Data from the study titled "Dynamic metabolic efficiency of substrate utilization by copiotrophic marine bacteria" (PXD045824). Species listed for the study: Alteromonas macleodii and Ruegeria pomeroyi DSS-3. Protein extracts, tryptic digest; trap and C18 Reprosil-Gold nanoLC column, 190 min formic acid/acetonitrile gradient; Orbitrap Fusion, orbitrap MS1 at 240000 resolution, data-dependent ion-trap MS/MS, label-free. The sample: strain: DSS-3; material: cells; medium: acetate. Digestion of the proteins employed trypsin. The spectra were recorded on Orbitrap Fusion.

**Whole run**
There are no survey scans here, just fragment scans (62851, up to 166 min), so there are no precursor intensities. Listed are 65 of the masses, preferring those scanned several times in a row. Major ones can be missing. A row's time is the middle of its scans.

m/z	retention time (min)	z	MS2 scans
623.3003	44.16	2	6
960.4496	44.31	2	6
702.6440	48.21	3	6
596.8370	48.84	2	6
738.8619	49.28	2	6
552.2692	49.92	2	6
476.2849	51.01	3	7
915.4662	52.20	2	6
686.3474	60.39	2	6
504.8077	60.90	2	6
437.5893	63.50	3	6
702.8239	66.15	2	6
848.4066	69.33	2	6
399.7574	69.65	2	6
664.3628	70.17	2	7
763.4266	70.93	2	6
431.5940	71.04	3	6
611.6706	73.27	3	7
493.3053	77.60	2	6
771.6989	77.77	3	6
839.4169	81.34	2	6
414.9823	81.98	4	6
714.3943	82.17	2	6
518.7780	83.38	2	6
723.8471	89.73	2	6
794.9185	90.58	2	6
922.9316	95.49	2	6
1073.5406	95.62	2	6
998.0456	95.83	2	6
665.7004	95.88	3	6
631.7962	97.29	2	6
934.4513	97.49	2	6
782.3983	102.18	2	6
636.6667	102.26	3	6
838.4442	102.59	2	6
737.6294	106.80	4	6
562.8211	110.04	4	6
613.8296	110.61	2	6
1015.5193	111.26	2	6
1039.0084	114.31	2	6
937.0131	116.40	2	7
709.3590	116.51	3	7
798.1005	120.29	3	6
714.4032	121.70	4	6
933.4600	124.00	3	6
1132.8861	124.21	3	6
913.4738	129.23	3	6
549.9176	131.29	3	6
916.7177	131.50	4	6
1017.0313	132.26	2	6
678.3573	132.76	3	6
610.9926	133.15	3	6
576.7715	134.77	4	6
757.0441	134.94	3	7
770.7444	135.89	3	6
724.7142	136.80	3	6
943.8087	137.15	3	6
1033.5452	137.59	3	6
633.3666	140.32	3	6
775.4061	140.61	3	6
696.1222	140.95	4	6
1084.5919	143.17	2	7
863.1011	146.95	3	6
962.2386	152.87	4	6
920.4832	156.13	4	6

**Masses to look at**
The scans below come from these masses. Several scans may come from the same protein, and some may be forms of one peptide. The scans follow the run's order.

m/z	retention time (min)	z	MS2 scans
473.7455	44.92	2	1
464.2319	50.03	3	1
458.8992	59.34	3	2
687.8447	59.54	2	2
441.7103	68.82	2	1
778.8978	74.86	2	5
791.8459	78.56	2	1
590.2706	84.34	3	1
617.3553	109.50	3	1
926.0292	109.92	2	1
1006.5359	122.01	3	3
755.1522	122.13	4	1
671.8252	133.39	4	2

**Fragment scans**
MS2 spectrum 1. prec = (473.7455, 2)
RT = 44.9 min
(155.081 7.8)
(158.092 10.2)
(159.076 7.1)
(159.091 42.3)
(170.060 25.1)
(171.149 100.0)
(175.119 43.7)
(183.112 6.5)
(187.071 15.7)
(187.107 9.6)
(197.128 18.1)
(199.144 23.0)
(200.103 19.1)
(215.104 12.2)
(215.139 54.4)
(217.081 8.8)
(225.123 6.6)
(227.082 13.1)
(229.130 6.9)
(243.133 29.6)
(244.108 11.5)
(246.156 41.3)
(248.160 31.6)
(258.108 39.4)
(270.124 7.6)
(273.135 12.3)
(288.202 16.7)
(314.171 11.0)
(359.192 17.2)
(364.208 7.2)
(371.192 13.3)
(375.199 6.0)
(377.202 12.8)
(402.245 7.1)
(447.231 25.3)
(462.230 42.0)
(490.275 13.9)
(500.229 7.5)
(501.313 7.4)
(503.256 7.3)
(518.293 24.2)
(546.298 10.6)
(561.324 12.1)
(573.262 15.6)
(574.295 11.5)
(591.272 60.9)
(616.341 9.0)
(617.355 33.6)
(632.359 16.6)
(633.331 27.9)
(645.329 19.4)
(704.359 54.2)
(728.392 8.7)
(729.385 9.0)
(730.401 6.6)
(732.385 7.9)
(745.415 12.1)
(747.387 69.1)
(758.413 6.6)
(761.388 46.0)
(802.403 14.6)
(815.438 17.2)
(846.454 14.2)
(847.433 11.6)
Leading candidate: ELIESEAR [very high]
Source protein: Peptidase, M20/M25/M40 family (SPO1215, Q5LU43)
Explained peaks:
y1	175.119
y2	246.156
y3	375.199
y4	462.230
y5	591.272
y6	704.359
b2	243.133
y1-NH3	158.092
y2-NH3	229.130
y5-H2O	573.262
b2-H2O	225.123
a2	215.139
Further peaks fit a co-eluting peptide: VVDAALETK, charge 2, m/z 473.27; its peaks: b2 199.144, y2 248.160, b3 314.171, y3 377.202, y5 561.324, y6 632.359, y7 747.387, y8 846.454

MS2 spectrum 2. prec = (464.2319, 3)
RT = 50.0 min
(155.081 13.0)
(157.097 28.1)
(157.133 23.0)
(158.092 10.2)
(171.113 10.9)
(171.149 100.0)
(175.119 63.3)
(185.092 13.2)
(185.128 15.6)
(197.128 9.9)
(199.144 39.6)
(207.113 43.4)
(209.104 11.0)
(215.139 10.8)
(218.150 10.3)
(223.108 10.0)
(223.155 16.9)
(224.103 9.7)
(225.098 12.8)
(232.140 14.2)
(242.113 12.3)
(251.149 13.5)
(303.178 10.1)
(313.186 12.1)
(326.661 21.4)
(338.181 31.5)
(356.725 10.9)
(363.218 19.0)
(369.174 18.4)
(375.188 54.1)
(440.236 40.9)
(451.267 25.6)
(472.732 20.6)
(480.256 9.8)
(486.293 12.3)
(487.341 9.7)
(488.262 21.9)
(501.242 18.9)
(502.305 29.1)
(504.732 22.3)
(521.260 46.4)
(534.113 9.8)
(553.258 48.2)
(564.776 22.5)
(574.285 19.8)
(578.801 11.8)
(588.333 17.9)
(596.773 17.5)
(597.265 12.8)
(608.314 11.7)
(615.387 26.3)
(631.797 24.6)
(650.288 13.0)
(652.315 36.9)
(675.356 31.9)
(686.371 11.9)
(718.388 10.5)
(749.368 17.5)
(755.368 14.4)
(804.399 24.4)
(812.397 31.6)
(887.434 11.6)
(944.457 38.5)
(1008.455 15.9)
Leading candidate: VVSPGM(+15.99)ESHLYR [very high]
Source protein: Flavin-dependent thymidylate synthase (thyX, Q5LTY7)
Explained peaks:
y1	175.119
y2	338.181
y3	451.267
y5	675.356
y6	804.399
y8	1008.455
y8++	504.732
y9++	553.258
y9+++	369.174
y10++	596.773
b2	199.144
y1-NH3	158.092
y7-CH4SO	887.434
y8-CH4SO	944.457
y8-CH4SO++	472.732
y9-CH4SO++	521.260
y10-CH4SO++	564.776
a2	171.149
int(SPG-H2O)	224.103
int(SPG)	242.113
int(SHLY)	501.242
Further peaks fit a co-eluting peptide: QNYSFPPDHGAR, charge 3, m/z 463.55; its peaks: y3 303.178, y4 440.236, y6 652.315, y7 749.368

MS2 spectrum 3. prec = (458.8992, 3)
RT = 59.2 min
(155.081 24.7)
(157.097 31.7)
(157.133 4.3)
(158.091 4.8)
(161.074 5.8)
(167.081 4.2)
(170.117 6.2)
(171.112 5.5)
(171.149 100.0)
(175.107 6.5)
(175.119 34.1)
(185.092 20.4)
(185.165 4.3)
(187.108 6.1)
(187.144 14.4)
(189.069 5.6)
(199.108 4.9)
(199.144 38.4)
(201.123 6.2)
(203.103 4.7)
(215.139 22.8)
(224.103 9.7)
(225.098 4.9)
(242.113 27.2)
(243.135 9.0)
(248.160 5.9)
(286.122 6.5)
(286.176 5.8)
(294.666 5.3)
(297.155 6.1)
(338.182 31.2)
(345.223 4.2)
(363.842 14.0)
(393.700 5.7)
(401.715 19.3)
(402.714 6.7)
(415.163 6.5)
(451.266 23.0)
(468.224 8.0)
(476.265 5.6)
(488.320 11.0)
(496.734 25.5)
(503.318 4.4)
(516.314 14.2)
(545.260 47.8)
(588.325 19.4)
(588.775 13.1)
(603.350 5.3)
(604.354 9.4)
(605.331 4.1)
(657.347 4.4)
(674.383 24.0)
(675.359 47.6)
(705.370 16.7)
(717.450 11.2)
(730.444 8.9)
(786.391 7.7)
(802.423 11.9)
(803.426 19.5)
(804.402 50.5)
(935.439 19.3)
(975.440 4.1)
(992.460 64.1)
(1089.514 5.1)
Compared with scan 2, this peptide measures about 16.00 Da lighter. Shared peaks include that scan's b2, y1, y2, y3, y5 and y6. Moved by the same mass, divided by the ion's charge: scan 2's y8 to 992.460, y8++ to 496.734, y9++ to 545.260, y9+++ to 363.842, y10++ to 588.775.
Leading candidate: VVSPGMESHLYR [very high]
Source protein: Flavin-dependent thymidylate synthase (thyX, Q5LTY7)
Explained peaks:
y1	175.119
y2	338.182
y3	451.266
y4	588.325
y4++	294.666
y5	675.359
y6	804.402
y7	935.439
y7++	468.224
y8	992.460
y8++	496.734
y9	1089.514
y9++	545.260
y9+++	363.842
y10++	588.775
b2	199.144
b3	286.176
y1-NH3	158.091
y5-H2O	657.347
y6-H2O	786.391
y6-H2O++	393.700
y8-NH3	975.440
a2	171.149
int(PG)	155.081
int(SP-CO)	157.097
int(GM-CO)	161.074
int(SP-H2O)	167.081
int(SP)	185.092
int(VS)	187.108
int(GM)	189.069
int(SPG-H2O)	224.103
int(SH)	225.098
int(SPG)	242.113
int(PGM)	286.122
int(PGME)	415.163

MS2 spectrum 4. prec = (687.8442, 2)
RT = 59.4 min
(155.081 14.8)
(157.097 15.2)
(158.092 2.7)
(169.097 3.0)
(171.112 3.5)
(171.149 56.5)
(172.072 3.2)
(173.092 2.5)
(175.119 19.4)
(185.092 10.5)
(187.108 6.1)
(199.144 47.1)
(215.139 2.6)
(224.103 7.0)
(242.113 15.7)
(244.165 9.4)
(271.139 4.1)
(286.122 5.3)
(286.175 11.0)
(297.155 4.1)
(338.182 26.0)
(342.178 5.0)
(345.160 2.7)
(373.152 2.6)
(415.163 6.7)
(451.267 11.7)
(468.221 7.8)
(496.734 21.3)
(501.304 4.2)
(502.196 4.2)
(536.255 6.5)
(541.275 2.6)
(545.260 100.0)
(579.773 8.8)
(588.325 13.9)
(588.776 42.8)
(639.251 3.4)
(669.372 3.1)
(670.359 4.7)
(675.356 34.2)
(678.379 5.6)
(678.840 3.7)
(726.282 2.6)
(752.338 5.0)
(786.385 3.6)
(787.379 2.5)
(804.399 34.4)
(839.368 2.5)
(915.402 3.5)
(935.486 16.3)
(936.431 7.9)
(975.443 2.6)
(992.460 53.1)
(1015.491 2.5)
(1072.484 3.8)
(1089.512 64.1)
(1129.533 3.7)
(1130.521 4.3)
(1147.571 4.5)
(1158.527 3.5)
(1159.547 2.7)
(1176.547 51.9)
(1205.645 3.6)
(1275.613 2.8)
The same neutral mass as scan 3, in a different charge state and at about the same time. The peaks in common include that scan's y5, y6, y7++, y8, y8++, y9, y9++ and y10++.
Leading candidate: VVSPGMESHLYR [very high]
Source protein: Flavin-dependent thymidylate synthase (thyX, Q5LTY7)
Explained peaks:
y1	175.119
y2	338.182
y3	451.267
y4	588.325
y5	675.356
y6	804.399
y7++	468.221
y8	992.460
y8++	496.734
y9	1089.512
y9++	545.260
y10	1176.547
y10++	588.776
y11	1275.613
b2	199.144
b3	286.175
y1-NH3	158.092
y6-H2O	786.385
y8-NH3	975.443
y9-NH3	1072.484
y9-H2O++	536.255
y10-H2O	1158.527
y10-H2O++	579.773
a2	171.149
prec-H2O++	678.840
int(PG)	155.081
int(SP-CO)	157.097
int(VS-H2O)	169.097
int(SP)	185.092
int(VS)	187.108
int(SPG-H2O)	224.103
int(SPG)	242.113
int(PGM)	286.122
int(SPGM)	373.152
int(PGME)	415.163
int(PGMES)	502.196
int(PGMESH)	639.251

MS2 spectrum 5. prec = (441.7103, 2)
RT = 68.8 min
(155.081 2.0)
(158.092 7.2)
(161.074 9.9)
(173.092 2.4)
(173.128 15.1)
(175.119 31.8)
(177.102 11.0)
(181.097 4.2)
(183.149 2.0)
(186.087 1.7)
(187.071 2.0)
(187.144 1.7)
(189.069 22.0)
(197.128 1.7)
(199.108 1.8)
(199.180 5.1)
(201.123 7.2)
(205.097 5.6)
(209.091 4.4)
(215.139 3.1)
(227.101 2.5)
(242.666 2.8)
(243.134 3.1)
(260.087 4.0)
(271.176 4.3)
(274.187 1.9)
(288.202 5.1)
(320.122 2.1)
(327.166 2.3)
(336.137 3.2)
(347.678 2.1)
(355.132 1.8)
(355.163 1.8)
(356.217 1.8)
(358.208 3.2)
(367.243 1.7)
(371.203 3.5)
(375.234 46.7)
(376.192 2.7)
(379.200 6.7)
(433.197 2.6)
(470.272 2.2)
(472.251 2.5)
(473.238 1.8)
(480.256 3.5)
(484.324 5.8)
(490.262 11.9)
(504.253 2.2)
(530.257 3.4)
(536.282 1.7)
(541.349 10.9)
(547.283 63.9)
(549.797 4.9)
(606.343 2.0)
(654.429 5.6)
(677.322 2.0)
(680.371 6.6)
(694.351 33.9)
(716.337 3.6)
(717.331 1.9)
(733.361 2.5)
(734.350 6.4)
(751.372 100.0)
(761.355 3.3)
Leading candidate: MGFGDSLR [very high]
Source protein: Peptidase, M20/M25/M40 family (SPO1215, Q5LU43)
Explained peaks:
y1	175.119
y2	288.202
y3	375.234
y4	490.262
y5	547.283
y6	694.351
y6++	347.678
y7	751.372
y7++	376.192
b2	189.069
b3	336.137
y1-NH3	158.092
y2-NH3	271.176
y3-NH3	358.208
y4-H2O	472.251
y4-NH3	473.238
y5-NH3	530.257
y6-NH3	677.322
y7-H2O	733.361
y7-NH3	734.350
a2	161.074
prec-NH3++	433.197
int(SL-CO)	173.128
int(GF-CO)	177.102
int(SL)	201.123
int(GF)	205.097
int(GDS)	260.087
int(FGD)	320.122

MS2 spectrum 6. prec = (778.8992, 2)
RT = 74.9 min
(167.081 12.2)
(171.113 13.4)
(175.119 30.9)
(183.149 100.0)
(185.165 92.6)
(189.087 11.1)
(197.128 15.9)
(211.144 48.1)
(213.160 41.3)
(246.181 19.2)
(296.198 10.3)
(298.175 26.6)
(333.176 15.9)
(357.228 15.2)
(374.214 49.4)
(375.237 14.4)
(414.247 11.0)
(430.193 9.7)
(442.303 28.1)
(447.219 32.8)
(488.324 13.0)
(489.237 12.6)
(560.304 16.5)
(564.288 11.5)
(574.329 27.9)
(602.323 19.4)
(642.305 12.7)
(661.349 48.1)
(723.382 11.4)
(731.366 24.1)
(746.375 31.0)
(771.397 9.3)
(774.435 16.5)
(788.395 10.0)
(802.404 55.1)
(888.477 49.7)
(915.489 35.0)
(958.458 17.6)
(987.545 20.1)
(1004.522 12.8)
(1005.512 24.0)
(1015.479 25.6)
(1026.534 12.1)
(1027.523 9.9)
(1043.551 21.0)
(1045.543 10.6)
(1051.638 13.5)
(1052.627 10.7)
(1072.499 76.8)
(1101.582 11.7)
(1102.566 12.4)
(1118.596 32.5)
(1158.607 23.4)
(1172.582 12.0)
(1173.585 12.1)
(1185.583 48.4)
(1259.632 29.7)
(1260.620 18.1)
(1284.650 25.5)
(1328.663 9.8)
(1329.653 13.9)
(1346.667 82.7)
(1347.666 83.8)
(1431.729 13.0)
Leading candidate: PLSSEQLAEIDAQR [very high]
Source protein: Flavin-dependent thymidylate synthase (thyX, Q5LTY7)
Explained peaks:
y1	175.119
y3	374.214
y4	489.237
y5	602.323
y6	731.366
y7	802.404
y8	915.489
y9	1043.551
y10	1172.582
y11	1259.632
b2	211.144
b3	298.175
b6	642.305
a2	183.149
y10 13C	1173.585

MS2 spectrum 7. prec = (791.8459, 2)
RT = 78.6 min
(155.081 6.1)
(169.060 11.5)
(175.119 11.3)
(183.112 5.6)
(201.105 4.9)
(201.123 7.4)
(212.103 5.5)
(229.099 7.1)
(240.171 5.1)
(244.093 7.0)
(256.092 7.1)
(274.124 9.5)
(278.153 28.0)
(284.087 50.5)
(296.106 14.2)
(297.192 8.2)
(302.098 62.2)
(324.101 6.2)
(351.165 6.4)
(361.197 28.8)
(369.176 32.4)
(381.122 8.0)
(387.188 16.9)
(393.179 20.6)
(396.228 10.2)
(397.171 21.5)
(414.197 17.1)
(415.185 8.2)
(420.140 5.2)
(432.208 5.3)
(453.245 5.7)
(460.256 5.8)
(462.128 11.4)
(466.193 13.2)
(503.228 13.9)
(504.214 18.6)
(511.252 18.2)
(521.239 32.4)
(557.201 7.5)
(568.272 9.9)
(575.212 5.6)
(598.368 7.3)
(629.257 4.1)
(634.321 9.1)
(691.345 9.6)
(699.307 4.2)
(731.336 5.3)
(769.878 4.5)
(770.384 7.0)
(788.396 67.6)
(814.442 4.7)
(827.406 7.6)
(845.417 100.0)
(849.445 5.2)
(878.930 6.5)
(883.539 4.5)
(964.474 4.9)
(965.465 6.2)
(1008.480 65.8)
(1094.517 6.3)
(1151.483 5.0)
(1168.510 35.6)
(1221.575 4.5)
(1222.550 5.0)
Leading candidate: EGDLC(+57.02)YGPGIQDMK [very high]
Source protein: Peptidase, M20/M25/M40 family (SPO1215, Q5LU43)
Explained peaks:
y2	278.153
y3	393.179
y4	521.239
y5	634.321
y6	691.345
y7	788.396
y8	845.417
y9	1008.480
y10	1168.510
b3	302.098
b4	415.185
b5	575.212
y4-H2O	503.228
y4-NH3	504.214
y7-H2O	770.384
y8-H2O	827.406
y10-NH3	1151.483
b2-H2O	169.060
b3-H2O	284.087
b4-H2O	397.171
b5-H2O	557.201
a4	387.188
int(GP)	155.081
int(GPG)	212.103
int(QD)	244.093
int(LC(+57.02))	274.124
int(C(+57.02)Y-CO)	296.106
int(C(+57.02)Y)	324.101
int(C(+57.02)YG)	381.122
int(GIQD)	414.197
int(PGIQD)	511.252

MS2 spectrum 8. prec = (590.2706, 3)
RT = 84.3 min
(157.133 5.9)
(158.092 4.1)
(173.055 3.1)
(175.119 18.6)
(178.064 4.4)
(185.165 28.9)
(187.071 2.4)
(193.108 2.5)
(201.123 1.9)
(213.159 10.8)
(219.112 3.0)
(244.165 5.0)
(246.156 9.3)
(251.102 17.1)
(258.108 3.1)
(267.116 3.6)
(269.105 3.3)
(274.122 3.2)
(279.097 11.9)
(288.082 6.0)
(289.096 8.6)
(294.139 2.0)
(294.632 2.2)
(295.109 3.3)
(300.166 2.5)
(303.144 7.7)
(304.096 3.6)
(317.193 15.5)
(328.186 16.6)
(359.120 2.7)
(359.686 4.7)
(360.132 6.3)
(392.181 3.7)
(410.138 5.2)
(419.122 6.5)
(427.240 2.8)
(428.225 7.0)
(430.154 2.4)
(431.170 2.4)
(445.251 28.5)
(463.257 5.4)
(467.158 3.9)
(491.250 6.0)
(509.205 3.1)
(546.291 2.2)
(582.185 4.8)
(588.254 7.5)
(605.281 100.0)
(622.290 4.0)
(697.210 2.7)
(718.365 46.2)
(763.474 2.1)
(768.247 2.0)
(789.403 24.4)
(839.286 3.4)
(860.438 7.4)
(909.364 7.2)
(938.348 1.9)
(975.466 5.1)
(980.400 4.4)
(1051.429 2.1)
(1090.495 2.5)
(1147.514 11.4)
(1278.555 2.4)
Leading candidate: VIDYMGDDAAIC(+57.02)QAAR [very high]
Source protein: Flavin-dependent thymidylate synthase (thyX, Q5LTY7)
Explained peaks:
y1	175.119
y2	246.156
y3	317.193
y4	445.251
y5	605.281
y5++	303.144
y6	718.365
y6++	359.686
y7	789.403
y8	860.438
y9	975.466
y10	1090.495
y11	1147.514
y12	1278.555
b2	213.159
b3	328.186
b4	491.250
b5	622.290
b8	909.364
b9	980.400
b10	1051.429
y1-NH3	158.092
y3-NH3	300.166
y4-H2O	427.240
y4-NH3	428.225
y5-NH3	588.254
y5-NH3++	294.632
a2	185.165
a4	463.257
int(GD)	173.055
int(DA)	187.071
int(DY-CO)	251.102
int(DAA)	258.108
int(YM-CO)	267.116
int(IC(+57.02))	274.122
int(DY)	279.097
int(GDD)	288.082
int(C(+57.02)Q)	289.096
int(YM)	295.109
int(MGD)	304.096
int(GDDA)	359.120
int(C(+57.02)QA)	360.132
int(IDY)	392.181
int(DYM)	410.138
int(MGDD)	419.122
int(C(+57.02)QAA)	431.170
int(DYMG)	467.158

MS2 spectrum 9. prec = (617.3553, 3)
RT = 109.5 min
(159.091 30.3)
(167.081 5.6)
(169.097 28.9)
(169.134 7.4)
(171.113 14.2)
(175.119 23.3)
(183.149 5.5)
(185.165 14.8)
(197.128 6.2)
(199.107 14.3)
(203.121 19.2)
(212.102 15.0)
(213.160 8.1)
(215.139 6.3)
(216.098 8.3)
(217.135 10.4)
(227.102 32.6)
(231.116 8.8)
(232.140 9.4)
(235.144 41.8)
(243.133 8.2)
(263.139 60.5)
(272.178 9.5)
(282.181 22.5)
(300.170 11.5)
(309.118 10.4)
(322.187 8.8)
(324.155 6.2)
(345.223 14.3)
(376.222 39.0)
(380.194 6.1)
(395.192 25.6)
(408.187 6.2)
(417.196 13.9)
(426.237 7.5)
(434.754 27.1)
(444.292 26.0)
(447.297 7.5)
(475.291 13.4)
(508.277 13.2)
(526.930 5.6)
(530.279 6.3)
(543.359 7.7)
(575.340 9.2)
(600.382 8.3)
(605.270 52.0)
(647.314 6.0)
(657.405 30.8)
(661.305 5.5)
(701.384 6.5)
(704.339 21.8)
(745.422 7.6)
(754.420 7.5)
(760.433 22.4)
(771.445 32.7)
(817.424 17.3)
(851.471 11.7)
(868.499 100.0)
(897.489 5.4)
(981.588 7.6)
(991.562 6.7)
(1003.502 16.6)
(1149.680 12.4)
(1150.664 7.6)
Leading candidate: YVLVPEPALPNGGVVIGR [very high]
Source protein: Peptidase, M20/M25/M40 family (SPO1215, Q5LU43)
Explained peaks:
y1	175.119
y2	232.140
y3	345.223
y4	444.292
y5	543.359
y6	600.382
y7	657.405
y8	771.445
y9	868.499
y9++	434.754
y10	981.588
y12	1149.680
y12++	575.340
b2	263.139
b3	376.222
b4	475.291
b6	701.384
y8-NH3	754.420
y9-NH3++	426.237
b8-H2O	851.471
a2	235.144
a4	447.297
int(PA)	169.097
int(VP-CO)	169.134
int(IG)	171.113
int(VL-CO)	185.165
int(VP)	197.128
int(PE-CO)	199.107
int(PN)	212.102
int(VL)	213.160
int(PE)	227.102
int(PAL)	282.181
int(PEP)	324.155
int(PEPA)	395.192
int(PEPAL)	508.277

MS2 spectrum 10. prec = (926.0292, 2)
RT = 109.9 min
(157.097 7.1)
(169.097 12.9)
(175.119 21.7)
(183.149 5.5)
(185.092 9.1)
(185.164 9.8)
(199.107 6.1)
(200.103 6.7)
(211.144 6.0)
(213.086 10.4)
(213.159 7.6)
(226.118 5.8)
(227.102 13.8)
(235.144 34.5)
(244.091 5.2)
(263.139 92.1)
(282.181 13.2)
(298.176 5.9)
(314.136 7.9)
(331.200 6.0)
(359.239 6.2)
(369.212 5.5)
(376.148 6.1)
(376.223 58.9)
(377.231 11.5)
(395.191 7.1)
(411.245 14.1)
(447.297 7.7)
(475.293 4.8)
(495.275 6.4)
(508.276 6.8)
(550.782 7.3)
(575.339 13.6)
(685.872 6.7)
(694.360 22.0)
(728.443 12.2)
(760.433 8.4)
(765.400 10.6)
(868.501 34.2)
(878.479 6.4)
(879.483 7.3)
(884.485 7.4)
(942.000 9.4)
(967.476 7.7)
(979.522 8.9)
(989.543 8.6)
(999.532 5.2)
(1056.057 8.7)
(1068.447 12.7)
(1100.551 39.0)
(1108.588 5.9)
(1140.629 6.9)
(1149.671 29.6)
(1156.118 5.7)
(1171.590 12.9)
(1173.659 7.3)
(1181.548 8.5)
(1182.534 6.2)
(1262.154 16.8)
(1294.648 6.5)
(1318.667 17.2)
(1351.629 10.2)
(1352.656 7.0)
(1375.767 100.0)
Leading candidate: YVLVPEPALPNGGVVIGR via the M+1 peak [moderate]
Source protein: Peptidase, M20/M25/M40 family (SPO1215, Q5LU43), if the peptide is right
Explained peaks:
y1	175.119
y9	868.501
y12	1149.671
y12++	575.339
y14	1375.767
b2	263.139
b3	376.223
b4	475.293
a2	235.144
a4	447.297
int(GV)	157.097
int(PA)	169.097
int(LP-CO)	183.149
int(VL-CO)	185.164
int(PE-CO)	199.107
int(LP)	211.144
int(VL)	213.159
int(PE)	227.102
int(PAL)	282.181
int(PEPA)	395.191
int(PEPAL)	508.276

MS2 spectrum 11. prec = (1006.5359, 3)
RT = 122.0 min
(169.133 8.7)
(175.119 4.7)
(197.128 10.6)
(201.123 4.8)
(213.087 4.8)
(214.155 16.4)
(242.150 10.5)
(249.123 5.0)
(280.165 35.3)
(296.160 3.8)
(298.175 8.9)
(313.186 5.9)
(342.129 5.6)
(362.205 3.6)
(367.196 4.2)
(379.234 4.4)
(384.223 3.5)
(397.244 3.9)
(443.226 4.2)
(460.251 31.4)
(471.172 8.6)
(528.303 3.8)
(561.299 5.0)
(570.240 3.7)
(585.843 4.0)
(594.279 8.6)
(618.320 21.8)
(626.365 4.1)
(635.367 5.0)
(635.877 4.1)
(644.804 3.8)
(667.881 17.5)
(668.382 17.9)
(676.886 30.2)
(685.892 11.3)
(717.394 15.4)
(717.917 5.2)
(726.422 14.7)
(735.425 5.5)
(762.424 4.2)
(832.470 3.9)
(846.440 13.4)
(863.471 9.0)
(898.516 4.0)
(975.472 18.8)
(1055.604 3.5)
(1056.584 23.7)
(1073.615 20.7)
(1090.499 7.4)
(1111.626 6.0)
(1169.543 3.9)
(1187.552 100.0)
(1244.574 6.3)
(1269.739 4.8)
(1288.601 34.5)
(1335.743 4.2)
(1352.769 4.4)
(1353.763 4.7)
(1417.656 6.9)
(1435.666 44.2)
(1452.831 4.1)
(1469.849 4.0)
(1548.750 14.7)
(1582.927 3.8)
Leading candidate: QIAAAGLHTPLPVTVLFTPDEEVGTPSTR [very high]
Source protein: Peptidase, M20/M25/M40 family (SPO1215, Q5LU43)
Explained peaks:
y1	175.119
y4	460.251
y5	561.299
y6	618.320
y7	717.394
y9	975.472
y10	1090.499
y11	1187.552
y11++	594.279
y12	1288.601
y12++	644.804
y13	1435.666
y14	1548.750
b2	242.150
b3	313.186
b4	384.223
b8	762.424
b9	863.471
b11	1073.615
b13	1269.739
b13++	635.367
b14++	685.892
b15	1469.849
b15++	735.425
b16	1582.927
y4-NH3	443.226
y11-H2O	1169.543
y13-H2O	1417.656
b3-NH3	296.160
b4-NH3	367.196
b11-H2O	1055.604
b11-NH3	1056.584
b11-H2O++	528.303
b13-H2O++	626.365
b14-H2O	1352.769
b14-H2O++	676.886
b15-NH3	1452.831
b15-H2O++	726.422
a2	214.155
int(PV-CO)	169.133
int(PV)	197.128
int(VT)	201.123
int(PD)	213.087
int(FT)	249.123
int(PVT-H2O)	280.165
int(PVT)	298.175
int(PDE)	342.129
int(LFT)	362.205
int(PVTV)	397.244
int(PDEE)	471.172
int(PDEEV)	570.240
b14-H2O 13C	1353.763

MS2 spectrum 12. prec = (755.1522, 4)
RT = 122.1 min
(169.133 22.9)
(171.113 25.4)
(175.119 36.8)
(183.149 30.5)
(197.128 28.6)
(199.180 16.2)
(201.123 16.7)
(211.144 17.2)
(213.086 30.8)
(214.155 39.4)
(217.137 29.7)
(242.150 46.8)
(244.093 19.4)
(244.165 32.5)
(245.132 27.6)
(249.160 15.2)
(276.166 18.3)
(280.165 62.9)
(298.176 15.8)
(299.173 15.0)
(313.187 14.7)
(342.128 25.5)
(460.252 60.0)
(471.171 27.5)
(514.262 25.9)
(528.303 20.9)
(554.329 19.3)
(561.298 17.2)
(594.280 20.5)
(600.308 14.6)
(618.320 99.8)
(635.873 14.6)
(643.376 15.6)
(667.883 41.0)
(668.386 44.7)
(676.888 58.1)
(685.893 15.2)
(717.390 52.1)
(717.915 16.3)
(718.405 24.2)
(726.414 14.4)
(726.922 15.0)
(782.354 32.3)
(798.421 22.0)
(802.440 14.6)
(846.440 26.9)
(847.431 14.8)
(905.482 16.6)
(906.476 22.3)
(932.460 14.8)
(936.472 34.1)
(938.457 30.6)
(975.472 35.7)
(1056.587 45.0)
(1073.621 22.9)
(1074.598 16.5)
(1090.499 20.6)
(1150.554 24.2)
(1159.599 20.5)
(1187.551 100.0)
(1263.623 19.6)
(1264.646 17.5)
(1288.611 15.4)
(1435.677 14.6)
The same neutral mass as scan 11, at another charge and at about the same time. Recurring here: scan 11's y6, y7, y9, y10, y11, y11++, y12 and y13.
Leading candidate: QIAAAGLHTPLPVTVLFTPDEEVGTPSTR [very high]
Source protein: Peptidase, M20/M25/M40 family (SPO1215, Q5LU43)
Explained peaks:
y1	175.119
y2	276.166
y4	460.252
y5	561.298
y6	618.320
y7	717.390
y9	975.472
y10	1090.499
y11	1187.551
y11++	594.280
y12	1288.611
y13	1435.677
y22+++	798.421
b2	242.150
b3	313.187
b11	1073.621
b14++	685.893
y6-H2O	600.308
b11-NH3	1056.587
b11-H2O++	528.303
b14-H2O++	676.888
b15-H2O++	726.414
b15-NH3++	726.922
a2	214.155
int(PV-CO)	169.133
int(GL)	171.113
int(PL-CO)	183.149
int(PV)	197.128
int(VT)	201.123
int(PL)	211.144
int(PD)	213.086
int(PVT-H2O)	280.165
int(PVT)	298.176
int(PDE)	342.128
int(PDEE)	471.171

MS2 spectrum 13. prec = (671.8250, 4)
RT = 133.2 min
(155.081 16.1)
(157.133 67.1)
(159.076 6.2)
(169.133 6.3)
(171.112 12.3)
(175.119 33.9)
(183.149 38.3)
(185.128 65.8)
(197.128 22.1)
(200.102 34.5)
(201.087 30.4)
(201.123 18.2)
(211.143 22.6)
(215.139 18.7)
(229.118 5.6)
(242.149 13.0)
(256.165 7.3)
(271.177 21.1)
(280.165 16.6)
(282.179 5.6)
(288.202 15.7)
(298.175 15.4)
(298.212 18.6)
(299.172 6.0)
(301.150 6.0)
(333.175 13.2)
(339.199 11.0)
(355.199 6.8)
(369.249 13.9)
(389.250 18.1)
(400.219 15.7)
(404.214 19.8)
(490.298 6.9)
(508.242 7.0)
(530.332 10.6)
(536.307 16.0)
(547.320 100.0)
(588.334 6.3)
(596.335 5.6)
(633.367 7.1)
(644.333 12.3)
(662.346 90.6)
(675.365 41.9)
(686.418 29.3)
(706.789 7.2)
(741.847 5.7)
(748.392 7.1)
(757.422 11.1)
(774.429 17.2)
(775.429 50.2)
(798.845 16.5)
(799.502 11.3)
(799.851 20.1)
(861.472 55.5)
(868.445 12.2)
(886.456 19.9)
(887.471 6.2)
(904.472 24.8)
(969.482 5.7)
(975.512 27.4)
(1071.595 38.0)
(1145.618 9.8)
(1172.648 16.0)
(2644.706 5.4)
Leading candidate: no reliable match
Several fragments fit a peptide of similar m/z: GAAVTPVLTGAAEEFVTPLSVSALAGEK, charge 4, m/z 672.11; its peaks: b3 200.102, b4 299.172, y3 333.175, b5 400.219, y4 404.214, y6 588.334, y7 675.365, y9 861.472, y12 1172.648

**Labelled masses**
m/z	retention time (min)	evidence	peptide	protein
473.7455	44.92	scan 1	ELIESEAR	Peptidase, M20/M25/M40 family (Q5LU43)
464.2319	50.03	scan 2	VVSPGM(+15.99)ESHLYR	thyX
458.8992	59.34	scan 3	VVSPGMESHLYR	thyX
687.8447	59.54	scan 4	VVSPGMESHLYR	thyX
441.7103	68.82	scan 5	MGFGDSLR	Peptidase, M20/M25/M40 family (Q5LU43)
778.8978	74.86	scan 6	PLSSEQLAEIDAQR	thyX
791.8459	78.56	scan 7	EGDLC(+57.02)YGPGIQDMK	Peptidase, M20/M25/M40 family (Q5LU43)
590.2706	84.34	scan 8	VIDYMGDDAAIC(+57.02)QAAR	thyX
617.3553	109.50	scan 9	YVLVPEPALPNGGVVIGR	Peptidase, M20/M25/M40 family (Q5LU43)
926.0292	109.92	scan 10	YVLVPEPALPNGGVVIGR via the M+1 peak (uncertain)	Peptidase, M20/M25/M40 family (Q5LU43), if the peptide is right
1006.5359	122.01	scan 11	QIAAAGLHTPLPVTVLFTPDEEVGTPSTR	Peptidase, M20/M25/M40 family (Q5LU43)
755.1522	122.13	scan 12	QIAAAGLHTPLPVTVLFTPDEEVGTPSTR	Peptidase, M20/M25/M40 family (Q5LU43)
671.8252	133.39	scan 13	no label	-

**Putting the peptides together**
- Scans 1, 5, 7, 9, 11 and 12: 5 peptides of Peptidase, M20/M25/M40 family (SPO1215, Q5LU43). These scans cover residues 57-64, 100-113, 125-161 and 165-182 of its 376 residues. Scan 10 may belong here too.
- Scans 2, 3, 4, 6 and 8: 3 peptides of Flavin-dependent thymidylate synthase (thyX, Q5LTY7). These scans cover residues 2-15, 24-35 and 47-62 of its 302 residues.